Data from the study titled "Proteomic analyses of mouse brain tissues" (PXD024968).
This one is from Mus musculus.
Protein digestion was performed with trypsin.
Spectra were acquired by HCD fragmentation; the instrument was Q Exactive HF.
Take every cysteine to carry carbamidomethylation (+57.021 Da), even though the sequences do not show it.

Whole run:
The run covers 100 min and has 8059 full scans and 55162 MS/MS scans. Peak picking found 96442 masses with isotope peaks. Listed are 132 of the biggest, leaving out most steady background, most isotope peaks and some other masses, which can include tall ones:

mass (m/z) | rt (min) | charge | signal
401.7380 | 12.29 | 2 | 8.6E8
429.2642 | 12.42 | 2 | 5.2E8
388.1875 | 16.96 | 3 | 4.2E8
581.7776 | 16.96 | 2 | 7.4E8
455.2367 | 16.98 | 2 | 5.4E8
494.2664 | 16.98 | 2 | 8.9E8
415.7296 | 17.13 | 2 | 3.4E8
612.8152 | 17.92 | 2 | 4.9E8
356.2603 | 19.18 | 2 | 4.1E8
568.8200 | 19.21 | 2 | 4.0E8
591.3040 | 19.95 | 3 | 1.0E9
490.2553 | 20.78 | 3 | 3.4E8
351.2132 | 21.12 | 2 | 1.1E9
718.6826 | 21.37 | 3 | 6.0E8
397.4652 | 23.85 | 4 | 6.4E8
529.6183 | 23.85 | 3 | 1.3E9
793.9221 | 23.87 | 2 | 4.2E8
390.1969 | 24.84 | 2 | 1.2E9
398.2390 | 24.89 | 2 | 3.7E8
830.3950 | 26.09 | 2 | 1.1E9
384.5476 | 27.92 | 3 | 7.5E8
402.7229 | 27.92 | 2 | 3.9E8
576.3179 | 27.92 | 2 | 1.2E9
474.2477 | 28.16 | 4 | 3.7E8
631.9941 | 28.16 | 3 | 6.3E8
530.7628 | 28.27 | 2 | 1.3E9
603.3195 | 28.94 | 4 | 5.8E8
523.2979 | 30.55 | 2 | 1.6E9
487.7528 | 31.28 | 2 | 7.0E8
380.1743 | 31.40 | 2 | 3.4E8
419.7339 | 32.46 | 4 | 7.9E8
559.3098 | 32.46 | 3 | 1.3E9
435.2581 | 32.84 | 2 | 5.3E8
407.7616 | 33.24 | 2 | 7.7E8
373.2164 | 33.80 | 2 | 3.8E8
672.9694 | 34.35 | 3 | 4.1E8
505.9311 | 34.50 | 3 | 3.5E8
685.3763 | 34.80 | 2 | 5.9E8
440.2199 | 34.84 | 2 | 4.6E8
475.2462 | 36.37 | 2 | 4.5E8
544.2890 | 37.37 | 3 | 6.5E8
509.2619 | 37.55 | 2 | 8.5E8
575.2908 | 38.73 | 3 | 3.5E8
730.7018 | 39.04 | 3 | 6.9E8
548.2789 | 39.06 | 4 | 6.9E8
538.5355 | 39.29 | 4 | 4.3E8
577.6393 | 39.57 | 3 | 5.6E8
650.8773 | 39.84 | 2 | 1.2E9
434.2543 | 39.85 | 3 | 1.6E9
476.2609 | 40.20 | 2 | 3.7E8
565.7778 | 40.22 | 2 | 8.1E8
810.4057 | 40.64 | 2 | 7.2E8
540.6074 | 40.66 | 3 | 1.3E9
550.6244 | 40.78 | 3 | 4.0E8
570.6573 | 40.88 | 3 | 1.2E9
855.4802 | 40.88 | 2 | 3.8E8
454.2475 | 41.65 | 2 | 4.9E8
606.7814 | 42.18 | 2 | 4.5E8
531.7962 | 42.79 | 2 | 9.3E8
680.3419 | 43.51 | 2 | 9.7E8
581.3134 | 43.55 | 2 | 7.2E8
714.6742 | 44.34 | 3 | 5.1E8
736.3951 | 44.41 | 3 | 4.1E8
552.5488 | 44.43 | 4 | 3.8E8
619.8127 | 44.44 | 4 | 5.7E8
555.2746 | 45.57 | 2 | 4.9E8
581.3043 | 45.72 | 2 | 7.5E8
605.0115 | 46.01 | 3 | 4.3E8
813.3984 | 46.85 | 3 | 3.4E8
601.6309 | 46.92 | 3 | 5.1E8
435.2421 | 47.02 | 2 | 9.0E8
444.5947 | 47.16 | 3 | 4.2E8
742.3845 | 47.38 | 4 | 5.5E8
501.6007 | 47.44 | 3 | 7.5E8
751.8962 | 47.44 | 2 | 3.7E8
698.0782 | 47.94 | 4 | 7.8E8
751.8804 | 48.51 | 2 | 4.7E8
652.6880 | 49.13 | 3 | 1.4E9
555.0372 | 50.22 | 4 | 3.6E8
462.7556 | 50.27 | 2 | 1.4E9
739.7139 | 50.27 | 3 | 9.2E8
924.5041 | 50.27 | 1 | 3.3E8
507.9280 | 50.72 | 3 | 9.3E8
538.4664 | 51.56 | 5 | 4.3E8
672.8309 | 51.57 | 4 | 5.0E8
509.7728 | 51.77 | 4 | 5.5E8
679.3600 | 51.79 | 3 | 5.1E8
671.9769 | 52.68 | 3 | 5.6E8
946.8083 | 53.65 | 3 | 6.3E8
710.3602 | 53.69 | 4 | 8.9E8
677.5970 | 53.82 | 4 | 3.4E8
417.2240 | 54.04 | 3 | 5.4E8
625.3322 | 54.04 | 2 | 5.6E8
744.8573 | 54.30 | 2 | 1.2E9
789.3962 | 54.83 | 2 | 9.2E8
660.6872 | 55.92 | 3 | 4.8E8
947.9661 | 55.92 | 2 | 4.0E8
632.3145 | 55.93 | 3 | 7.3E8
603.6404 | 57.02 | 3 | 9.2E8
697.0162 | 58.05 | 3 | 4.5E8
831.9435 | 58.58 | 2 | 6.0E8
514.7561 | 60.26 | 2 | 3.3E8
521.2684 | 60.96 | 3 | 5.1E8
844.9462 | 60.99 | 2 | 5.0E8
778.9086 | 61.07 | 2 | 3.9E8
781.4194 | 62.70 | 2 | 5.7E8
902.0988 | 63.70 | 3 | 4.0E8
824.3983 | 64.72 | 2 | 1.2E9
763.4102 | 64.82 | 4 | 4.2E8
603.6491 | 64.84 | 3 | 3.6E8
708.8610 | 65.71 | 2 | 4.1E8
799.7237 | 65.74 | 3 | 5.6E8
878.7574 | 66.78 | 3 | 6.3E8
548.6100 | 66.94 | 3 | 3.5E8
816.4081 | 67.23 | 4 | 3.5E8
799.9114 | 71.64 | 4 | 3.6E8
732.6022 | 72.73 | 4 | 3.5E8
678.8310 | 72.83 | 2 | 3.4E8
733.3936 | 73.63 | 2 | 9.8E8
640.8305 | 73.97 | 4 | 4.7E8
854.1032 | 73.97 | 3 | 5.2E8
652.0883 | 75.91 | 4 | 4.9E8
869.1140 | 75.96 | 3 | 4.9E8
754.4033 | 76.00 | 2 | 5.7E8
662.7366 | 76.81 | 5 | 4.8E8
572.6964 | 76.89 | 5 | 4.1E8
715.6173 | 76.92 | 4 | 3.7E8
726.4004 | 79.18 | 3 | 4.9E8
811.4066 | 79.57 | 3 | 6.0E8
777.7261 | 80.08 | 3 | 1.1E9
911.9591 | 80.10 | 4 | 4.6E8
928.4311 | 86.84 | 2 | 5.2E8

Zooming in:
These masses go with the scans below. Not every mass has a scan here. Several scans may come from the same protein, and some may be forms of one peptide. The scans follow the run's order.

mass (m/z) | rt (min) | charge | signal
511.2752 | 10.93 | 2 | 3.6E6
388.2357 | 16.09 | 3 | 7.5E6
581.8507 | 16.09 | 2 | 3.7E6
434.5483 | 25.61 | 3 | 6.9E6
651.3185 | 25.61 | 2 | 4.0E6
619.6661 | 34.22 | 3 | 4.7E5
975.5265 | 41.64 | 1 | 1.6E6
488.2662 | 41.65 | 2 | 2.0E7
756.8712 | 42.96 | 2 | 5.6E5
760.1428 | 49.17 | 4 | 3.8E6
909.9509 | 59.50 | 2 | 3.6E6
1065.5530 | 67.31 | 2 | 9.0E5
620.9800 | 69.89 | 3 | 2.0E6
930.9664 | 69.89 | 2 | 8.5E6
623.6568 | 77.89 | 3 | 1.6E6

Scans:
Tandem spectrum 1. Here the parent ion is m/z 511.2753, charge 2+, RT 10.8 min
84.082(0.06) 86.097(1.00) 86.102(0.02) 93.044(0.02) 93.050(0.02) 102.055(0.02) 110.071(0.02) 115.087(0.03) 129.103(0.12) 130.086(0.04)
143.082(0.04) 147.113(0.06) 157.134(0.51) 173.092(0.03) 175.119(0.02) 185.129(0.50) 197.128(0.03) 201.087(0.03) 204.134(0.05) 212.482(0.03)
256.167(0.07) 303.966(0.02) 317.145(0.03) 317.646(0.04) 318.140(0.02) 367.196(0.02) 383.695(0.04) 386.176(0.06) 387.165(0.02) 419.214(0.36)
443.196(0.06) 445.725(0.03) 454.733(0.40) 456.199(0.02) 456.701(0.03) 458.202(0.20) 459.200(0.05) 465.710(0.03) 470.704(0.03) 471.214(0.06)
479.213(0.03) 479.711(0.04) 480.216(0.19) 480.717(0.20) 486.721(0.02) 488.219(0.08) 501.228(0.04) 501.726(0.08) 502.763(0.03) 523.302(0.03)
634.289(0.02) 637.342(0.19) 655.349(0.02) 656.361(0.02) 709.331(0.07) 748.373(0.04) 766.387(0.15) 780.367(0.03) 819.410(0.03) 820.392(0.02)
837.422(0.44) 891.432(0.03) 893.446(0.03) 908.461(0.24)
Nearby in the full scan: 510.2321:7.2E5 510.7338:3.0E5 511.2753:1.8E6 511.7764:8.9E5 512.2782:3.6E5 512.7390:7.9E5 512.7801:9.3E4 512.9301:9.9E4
Best hit: IAAENRYGK
Est. probability: 0.99
Source protein: Titin (Ttn, A2ASS6)
Peak annotations:
- imm(L/I), 86.097
- a2, 157.134
- b2, 185.129
- y7, 837.422
- y8 2+, 454.733
- y7 2+, 419.214
- y8, 908.461
- y5, 637.342
- y6, 766.387
- y1-H2O, 129.103
- b3, 256.167
- imm(K-NH3), 84.082
- y1, 147.113
- y2, 204.134
- y1-NH3, 130.086
- y6 2+, 383.695
- int(AA), 143.082
- y6-H2O, 748.373
- int(AE), 201.087
- y4, 523.302
- int(AE-CO), 173.092
- y7-H2O, 819.410
- parent-NH3 2+, 502.763
- int(AA-CO), 115.087
- y8-H2O 2+, 445.725
- y8-NH3, 891.432
- imm(E), 102.055
- y7-NH3, 820.392
- b6, 655.349
- y3, 367.196

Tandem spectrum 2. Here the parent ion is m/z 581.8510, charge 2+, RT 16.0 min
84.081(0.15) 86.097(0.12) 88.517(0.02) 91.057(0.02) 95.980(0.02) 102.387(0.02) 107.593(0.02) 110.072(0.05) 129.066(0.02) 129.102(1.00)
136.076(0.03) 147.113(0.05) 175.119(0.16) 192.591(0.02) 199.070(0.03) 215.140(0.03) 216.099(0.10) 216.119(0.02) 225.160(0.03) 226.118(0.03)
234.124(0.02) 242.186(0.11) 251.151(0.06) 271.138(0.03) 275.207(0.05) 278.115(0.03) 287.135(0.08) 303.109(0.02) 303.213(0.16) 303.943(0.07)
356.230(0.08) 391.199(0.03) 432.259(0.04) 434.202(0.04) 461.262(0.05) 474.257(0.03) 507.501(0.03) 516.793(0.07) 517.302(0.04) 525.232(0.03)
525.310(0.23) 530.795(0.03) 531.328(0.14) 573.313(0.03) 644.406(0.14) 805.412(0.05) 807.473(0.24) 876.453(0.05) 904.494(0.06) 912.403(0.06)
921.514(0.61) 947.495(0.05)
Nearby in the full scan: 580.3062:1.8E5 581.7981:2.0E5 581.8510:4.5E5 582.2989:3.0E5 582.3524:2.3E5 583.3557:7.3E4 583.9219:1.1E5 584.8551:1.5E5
Best hit: IKNYIVEKR
Est. probability: 0.99
Source protein: Titin (Ttn, A2ASS6)
Peak annotations:
- y7, 921.514
- y6, 807.473
- y8 2+, 525.310
- y2, 303.213
- y1, 175.119
- imm(K-NH3), 84.081
- y5, 644.406
- y4, 531.328
- imm(L/I), 86.097
- b2, 242.186
- b3, 356.230
- y8-NH3 2+, 516.793
- y7-NH3, 904.494
- y7 2+, 461.262
- y3, 432.259
- b2-NH3, 225.160
- imm(Y), 136.076
- int(NY), 278.115
- int(NYI), 391.199

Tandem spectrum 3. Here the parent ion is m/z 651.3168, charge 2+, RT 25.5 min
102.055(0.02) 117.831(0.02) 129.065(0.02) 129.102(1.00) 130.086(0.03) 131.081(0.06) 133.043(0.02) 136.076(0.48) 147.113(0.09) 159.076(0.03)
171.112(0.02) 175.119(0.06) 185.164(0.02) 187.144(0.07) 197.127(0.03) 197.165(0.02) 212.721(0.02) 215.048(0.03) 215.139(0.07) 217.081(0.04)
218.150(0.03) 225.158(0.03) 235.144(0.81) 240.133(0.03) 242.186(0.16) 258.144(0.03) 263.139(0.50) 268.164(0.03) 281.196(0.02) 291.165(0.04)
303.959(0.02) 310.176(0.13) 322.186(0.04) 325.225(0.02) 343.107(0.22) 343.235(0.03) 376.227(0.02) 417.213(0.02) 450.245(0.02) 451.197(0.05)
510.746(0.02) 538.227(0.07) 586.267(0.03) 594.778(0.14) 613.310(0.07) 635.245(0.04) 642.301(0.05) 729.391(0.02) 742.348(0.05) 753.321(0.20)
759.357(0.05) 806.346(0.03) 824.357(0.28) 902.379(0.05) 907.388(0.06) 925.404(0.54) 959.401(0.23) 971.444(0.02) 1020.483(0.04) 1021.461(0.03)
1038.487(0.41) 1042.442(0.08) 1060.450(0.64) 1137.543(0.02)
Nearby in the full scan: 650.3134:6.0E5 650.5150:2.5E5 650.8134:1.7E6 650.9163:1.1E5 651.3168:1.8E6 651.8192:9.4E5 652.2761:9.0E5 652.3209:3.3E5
Best hit: LKTGCEYQFR
Est. probability: 0.99
Source protein: Titin (Ttn, A2ASS6)
Peak annotations:
- y8, 1060.450
- imm(Y), 136.076
- y7, 959.401
- b2, 242.186
- y9 2+, 594.778
- y8-H2O, 1042.442
- y4, 613.310
- y1, 175.119
- y5, 742.348
- y6, 902.379
- y2, 322.186
- y9-NH3 2+, 586.267
- b3, 343.235
- b2-NH3, 225.158
- imm(E), 102.055
- y3, 450.245
- b3-H2O, 325.225
- imm(C(cam)), 133.043
Likely also present: YVITATNSCGSK/2 at m/z 650.81, with y1 147.113, b2 263.139, y3 291.165, y4 451.197, y5 538.227, y7 753.321, y8 824.357, y9 925.404, y10 1038.487

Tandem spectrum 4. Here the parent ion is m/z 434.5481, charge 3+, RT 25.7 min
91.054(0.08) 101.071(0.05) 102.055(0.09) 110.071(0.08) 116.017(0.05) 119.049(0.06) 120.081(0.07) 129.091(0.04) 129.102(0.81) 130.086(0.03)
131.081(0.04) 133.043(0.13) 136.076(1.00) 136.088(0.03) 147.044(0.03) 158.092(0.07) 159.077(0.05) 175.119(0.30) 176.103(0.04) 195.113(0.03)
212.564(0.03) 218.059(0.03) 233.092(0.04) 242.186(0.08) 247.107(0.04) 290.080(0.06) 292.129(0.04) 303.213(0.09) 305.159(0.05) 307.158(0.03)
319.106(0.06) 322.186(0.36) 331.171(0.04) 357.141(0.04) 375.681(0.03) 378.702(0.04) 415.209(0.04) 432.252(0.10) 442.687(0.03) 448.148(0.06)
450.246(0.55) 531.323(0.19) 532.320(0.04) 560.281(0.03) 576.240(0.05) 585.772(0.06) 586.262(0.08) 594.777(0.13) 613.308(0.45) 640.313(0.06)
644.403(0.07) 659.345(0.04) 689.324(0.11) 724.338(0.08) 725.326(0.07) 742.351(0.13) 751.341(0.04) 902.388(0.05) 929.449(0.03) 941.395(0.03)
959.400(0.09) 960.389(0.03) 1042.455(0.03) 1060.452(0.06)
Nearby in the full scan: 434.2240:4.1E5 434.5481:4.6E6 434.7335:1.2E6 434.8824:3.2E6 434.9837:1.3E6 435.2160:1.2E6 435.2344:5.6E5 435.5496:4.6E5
The same neutral mass as scan 3, at another charge and at about the same time. Recurring here: scan 3's y2, y3, y4, y5, y6, y7, y8 and y9 2+.
Best hit: LKTGCEYQFR
Est. probability: 0.99
Source protein: Titin (Ttn, A2ASS6)
Peak annotations:
- imm(Y), 136.076
- y3, 450.246
- y4, 613.308
- y2, 322.186
- y1, 175.119
- y9 2+, 594.777
- y5, 742.351
- imm(C(cam)), 133.043
- b6, 689.324
- imm(E), 102.055
- y7, 959.400
- y5-H2O, 724.338
- b2, 242.186
- y9-NH3 2+, 586.262
- y1-NH3, 158.092
- imm(F), 120.081
- y5-NH3, 725.326
- int(TGCE), 448.148
- y8, 1060.452
- int(TGC), 319.106
- int(CE), 290.080
- y9-H2O 2+, 585.772
- imm(Q), 101.071
- y2-NH3, 305.159
- int(TG), 159.077
- y6, 902.388
- int(TG-CO), 131.081
- int(YQ), 292.129
- y7-H2O, 941.395
- y6-H2O 2+, 442.687
- y4 2+, 307.158
- int(GC), 218.059
- b5, 560.281

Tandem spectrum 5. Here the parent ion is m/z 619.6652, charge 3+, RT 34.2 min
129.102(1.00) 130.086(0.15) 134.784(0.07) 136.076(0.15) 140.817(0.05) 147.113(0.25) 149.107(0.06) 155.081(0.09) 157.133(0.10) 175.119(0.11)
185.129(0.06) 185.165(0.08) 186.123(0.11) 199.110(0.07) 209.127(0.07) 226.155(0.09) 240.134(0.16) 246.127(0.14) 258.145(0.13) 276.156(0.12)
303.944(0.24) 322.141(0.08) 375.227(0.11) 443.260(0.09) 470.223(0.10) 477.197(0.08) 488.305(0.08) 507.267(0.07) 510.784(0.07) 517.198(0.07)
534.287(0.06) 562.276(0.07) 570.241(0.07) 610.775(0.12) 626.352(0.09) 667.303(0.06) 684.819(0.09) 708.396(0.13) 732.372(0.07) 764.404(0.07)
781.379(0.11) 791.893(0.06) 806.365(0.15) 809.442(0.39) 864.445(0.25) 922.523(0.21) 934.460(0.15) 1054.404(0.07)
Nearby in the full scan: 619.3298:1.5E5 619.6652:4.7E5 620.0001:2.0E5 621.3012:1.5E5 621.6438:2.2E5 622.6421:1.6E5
Best hit: KPTYDGGSKITGYIVEK as its M+1 isotope
Est. probability: 0.99
Source protein: Titin (Ttn, A2ASS6)
Peak annotations:
- y1-H2O, 129.102
- y7, 809.442
- y1, 147.113
- y16 2+, 864.445
- y8, 922.523
- y1-NH3, 130.086
- b9, 934.460
- imm(Y), 136.076
- b8, 806.365
- y2-H2O, 258.145
- y6, 708.396
- y2, 276.156
- y3, 375.227
- y12 2+, 626.352
- b2, 226.155
- int(PTYD), 477.197
- y4, 488.305
- int(TGY), 322.141
- b2-NH3, 209.127
- int(PT), 199.110
- b14-H2O 2+, 732.372

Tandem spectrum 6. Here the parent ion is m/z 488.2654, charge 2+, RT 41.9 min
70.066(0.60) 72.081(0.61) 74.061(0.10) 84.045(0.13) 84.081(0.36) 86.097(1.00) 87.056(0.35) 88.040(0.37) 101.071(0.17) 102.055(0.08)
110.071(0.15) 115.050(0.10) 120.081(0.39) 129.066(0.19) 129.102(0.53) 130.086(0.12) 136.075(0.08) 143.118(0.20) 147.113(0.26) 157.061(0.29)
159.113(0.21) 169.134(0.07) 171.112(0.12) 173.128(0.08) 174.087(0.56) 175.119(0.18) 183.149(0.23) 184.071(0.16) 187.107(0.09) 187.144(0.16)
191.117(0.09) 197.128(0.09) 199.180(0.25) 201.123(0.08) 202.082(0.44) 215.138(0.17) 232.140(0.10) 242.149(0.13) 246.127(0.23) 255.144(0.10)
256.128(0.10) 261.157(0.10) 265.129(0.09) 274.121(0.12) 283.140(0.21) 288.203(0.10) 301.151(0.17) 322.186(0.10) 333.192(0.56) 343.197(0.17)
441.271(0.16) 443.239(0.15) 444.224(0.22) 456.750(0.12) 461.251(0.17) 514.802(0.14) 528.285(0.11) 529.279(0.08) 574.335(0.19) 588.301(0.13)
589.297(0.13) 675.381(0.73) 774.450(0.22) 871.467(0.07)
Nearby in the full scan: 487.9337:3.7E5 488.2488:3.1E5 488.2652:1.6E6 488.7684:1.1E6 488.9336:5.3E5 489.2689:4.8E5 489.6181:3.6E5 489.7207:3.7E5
Best hit: NSVTLQWK
Est. probability: 0.99
Source protein: Titin (Ttn, A2ASS6)
Peak annotations:
- imm(L/I), 86.097
- y5, 675.381
- imm(V), 72.081
- a2, 174.087
- y2, 333.192
- y1-H2O, 129.102
- b2, 202.082
- imm(K-NH3), 84.081
- a1, 87.056
- y1, 147.113
- y6, 774.450
- y3-NH3, 444.224
- int(SV-CO), 159.113
- b3-H2O, 283.140
- y4, 574.335
- int(TLQ), 343.197
- imm(Q), 101.071
- int(TL), 215.138
- b3, 301.151
- y3, 461.251
- b2-H2O, 184.071
- int(TL-CO), 187.144
- y3-H2O, 443.239
- imm(Q-NH3), 84.045
- int(LQ), 242.149
- y1-NH3, 130.086
- imm(T), 74.061
- int(SV), 187.107
- int(TL-H2O), 197.128
- int(TLQW), 529.279
- int(VT), 201.123
- int(VT-CO), 173.128

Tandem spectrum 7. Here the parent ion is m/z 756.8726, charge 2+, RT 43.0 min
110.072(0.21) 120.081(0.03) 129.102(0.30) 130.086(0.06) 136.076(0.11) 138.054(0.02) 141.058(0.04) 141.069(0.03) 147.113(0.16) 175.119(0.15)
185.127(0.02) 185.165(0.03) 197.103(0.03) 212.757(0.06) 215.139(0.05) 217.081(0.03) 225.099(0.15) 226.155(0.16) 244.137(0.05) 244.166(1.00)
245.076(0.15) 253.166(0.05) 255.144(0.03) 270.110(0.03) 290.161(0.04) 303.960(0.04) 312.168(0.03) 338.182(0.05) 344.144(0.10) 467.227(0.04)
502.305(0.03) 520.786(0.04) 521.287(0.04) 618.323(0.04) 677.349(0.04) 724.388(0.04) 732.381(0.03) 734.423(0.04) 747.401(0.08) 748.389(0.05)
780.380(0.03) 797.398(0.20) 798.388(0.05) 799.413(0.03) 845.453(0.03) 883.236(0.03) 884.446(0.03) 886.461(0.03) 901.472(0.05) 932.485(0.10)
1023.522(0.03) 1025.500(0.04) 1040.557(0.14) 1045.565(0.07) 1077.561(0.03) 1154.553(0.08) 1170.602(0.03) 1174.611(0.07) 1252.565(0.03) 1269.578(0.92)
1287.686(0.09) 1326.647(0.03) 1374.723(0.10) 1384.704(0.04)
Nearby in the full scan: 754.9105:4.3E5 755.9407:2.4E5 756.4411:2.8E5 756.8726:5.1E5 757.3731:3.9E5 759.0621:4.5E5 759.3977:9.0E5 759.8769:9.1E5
Best hit: DEVEPPRISMDPK
Est. probability: 0.99
Source protein: Titin (Ttn, A2ASS6)
Peak annotations:
- y2, 244.166
- b11, 1269.578
- y1-H2O, 129.102
- y2-H2O, 226.155
- y1, 147.113
- b2, 245.076
- y9, 1040.557
- b3, 344.144
- b10, 1154.553
- y1-NH3, 130.086
- y9 2+ isotope, 521.287
- y9 2+, 520.786
- a2, 217.081
Likely also present: HSLELSNLTVQDR/2 at m/z 756.40, with y1 175.119, b2 225.099, b3 338.182, b4 467.227, y5 618.323, y7 845.453, y8 932.485, y9 1045.565, y10 1174.611, y11 1287.686, y12 1374.723

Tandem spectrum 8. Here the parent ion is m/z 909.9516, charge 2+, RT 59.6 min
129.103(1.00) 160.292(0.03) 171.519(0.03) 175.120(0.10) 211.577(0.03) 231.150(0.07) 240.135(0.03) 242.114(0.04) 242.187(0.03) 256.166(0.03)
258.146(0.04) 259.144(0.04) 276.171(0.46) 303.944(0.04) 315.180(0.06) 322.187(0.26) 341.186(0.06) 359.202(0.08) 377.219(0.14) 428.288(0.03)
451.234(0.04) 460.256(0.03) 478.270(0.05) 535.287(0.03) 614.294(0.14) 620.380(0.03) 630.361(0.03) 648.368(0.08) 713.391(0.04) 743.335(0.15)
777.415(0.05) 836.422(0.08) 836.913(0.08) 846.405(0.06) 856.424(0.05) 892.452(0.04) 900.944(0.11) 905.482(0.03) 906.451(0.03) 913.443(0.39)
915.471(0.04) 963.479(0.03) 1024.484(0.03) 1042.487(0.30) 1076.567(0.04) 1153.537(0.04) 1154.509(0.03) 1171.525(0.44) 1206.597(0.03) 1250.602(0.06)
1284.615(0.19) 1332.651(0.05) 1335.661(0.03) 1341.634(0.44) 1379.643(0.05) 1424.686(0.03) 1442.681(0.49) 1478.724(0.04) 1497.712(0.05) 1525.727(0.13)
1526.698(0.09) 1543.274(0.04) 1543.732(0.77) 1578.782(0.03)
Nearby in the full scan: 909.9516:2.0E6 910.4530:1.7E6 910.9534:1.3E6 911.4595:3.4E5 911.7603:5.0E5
Best hit: FKTTGLEEGIEYEFR
Est. probability: 0.99
Source protein: Titin (Ttn, A2ASS6)
Peak annotations:
- y13, 1543.732
- y12, 1442.681
- b2, 276.171
- y9, 1171.525
- y11, 1341.634
- y7, 913.443
- y8, 1042.487
- y2, 322.187
- y10, 1284.615
- y5, 743.335
- y4, 614.294
- b3, 377.219
- y13-H2O, 1525.727
- parent-H2O 2+, 900.944
- y1, 175.120
- y13-NH3, 1526.698
- y14 2+, 836.422
- b6, 648.368
- b4, 478.270
- b13, 1497.712
- y6, 856.424
- b7, 777.415
- b2-NH3, 259.144
- b10, 1076.567
- y3, 451.234
- a6, 620.380
- b8, 906.451
- b5, 535.287
- y12-H2O, 1424.686
- b4-H2O, 460.256
- y9-NH3, 1154.509
- b6-H2O, 630.361
- b9, 963.479
- y8-H2O, 1024.484

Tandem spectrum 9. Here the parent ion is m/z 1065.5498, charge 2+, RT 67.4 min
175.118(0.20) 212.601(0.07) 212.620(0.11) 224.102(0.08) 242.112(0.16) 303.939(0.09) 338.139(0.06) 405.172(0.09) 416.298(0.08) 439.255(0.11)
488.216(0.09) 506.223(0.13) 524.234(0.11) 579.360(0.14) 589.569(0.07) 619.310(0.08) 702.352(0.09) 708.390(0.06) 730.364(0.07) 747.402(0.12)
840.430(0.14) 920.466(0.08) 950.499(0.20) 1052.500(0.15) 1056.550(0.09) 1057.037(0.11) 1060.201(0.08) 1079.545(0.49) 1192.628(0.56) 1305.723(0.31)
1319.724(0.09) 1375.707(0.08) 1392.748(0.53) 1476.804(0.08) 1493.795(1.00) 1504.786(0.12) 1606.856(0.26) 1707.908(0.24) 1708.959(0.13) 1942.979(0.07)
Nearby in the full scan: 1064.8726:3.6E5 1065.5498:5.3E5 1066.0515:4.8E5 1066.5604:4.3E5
Best hit: ATSYTITSLIENQEYKIR
Est. probability: 0.90
Source protein: Titin (Ttn, A2ASS6)
Peak annotations:
- y12, 1493.795
- y9, 1192.628
- y11, 1392.748
- y8, 1079.545
- y10, 1305.723
- y13, 1606.856
- y14, 1707.908
- y1, 175.118
- y7, 950.499
- b3-H2O, 242.112
- y4, 579.360
- b5-H2O, 506.223
- y12 2+, 747.402
- b5, 524.234
- parent-NH3 2+, 1057.037
- b4-H2O, 405.172
- parent-H2O 2+, 1056.550
- y11-NH3, 1375.707
- b9-H2O, 920.466
- b6-H2O, 619.310
- y3, 416.298
- y5, 708.390

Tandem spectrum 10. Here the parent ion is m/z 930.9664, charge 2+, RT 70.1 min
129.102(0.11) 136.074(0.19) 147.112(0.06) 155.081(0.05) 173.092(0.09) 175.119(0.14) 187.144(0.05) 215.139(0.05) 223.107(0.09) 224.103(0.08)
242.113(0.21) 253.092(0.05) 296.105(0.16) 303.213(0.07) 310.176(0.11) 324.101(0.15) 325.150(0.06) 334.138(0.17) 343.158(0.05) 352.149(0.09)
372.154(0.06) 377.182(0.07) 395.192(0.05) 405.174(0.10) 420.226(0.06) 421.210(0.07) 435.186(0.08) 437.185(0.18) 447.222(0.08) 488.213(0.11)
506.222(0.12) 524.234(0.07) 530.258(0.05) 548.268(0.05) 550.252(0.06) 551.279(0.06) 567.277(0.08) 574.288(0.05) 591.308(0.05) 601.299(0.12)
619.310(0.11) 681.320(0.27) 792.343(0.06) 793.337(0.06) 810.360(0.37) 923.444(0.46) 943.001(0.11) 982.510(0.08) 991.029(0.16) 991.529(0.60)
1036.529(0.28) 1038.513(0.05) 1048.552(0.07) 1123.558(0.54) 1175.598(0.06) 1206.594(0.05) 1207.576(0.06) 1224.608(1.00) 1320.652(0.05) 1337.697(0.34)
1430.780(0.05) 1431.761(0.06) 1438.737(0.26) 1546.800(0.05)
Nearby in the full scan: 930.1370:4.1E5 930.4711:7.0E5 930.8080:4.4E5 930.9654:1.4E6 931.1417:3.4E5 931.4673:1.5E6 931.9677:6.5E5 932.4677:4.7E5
Compared with scan 9, this peptide measures about 269.17 Da lighter. Shared peaks include scan 9's b5. Shifted by that mass: that scan's y7 to 681.320 (y5 here), y8 to 810.360 (y6 here), y9 to 923.444 (y7 here), y11 to 1123.558 (y9 here), y12 to 1224.608 (y10 here).
Best hit: ATSYTITSLIENQEYK
Est. probability: 0.99
Source protein: Titin (Ttn, A2ASS6)
Peak annotations:
- y10, 1224.608
- y9, 1123.558
- y7, 923.444
- y6, 810.360
- y11, 1337.697
- y8, 1036.529
- y5, 681.320
- y12, 1438.737
- b3-H2O, 242.113
- imm(Y), 136.074
- int(TSY-H2O), 334.138
- b5-H2O, 506.222
- y2, 310.176
- b6-H2O, 619.310
- y1-H2O, 129.102
- b4-H2O, 405.174
- b2, 173.092
- int(TSY), 352.149
- y4, 567.277
- b5, 524.234
- y3-H2O, 421.210
- y4-NH3, 550.252
- y10-NH3, 1207.576
- y6-NH3, 793.337
- y6-H2O, 792.343
- y1, 147.112
- int(ENQ), 372.154
- b2-H2O, 155.081
- int(TI-CO), 187.144
- y10-H2O, 1206.594
- int(TI), 215.139

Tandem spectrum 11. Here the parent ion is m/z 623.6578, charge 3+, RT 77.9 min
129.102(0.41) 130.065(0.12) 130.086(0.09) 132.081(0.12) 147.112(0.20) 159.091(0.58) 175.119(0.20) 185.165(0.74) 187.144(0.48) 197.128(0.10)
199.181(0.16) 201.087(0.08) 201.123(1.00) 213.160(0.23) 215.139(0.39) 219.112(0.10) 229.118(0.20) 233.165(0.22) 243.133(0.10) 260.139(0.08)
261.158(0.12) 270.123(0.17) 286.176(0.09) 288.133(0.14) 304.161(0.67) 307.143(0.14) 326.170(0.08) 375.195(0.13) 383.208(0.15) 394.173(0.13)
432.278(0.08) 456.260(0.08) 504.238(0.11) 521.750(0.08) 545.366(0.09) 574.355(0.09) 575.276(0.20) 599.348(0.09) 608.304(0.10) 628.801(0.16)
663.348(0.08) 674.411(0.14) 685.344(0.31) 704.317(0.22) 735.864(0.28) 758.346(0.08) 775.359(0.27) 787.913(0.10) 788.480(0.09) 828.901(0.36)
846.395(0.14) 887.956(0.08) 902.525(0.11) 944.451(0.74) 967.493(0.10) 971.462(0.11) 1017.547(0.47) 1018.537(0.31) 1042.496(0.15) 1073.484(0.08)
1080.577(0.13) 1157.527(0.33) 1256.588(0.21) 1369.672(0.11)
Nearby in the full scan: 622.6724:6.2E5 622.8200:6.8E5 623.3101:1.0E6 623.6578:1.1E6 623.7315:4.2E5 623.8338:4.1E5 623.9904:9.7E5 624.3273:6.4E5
Best hit: unidentified

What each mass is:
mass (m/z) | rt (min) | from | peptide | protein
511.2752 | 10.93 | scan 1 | IAAENRYGK | Ttn
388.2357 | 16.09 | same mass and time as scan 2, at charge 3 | IKNYIVEKR | Ttn
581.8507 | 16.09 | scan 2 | IKNYIVEKR | Ttn
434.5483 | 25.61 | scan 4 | LKTGCEYQFR | Ttn
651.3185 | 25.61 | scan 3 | LKTGCEYQFR | Ttn
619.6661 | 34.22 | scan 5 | KPTYDGGSKITGYIVEK as its M+1 isotope | Ttn
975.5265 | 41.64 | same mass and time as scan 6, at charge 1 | NSVTLQWK | Ttn
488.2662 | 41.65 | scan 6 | NSVTLQWK | Ttn
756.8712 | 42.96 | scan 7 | DEVEPPRISMDPK | Ttn
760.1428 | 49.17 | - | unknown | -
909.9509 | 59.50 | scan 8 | FKTTGLEEGIEYEFR | Ttn
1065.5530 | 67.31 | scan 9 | ATSYTITSLIENQEYKIR | Ttn
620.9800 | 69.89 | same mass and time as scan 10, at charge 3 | ATSYTITSLIENQEYK | Ttn
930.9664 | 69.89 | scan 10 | ATSYTITSLIENQEYK | Ttn
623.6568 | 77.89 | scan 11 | unknown | -

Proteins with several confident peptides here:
- Scans 1, 2, 3, 4, 5, 6, 7, 8, 9 and 10: 9 peptides of Titin (Ttn, A2ASS6). These scans cover residues 23602-23619, 23772-23780, 24094-24112, 24189-24203, 24242-24266 and 24325-24337 of its 35213 residues.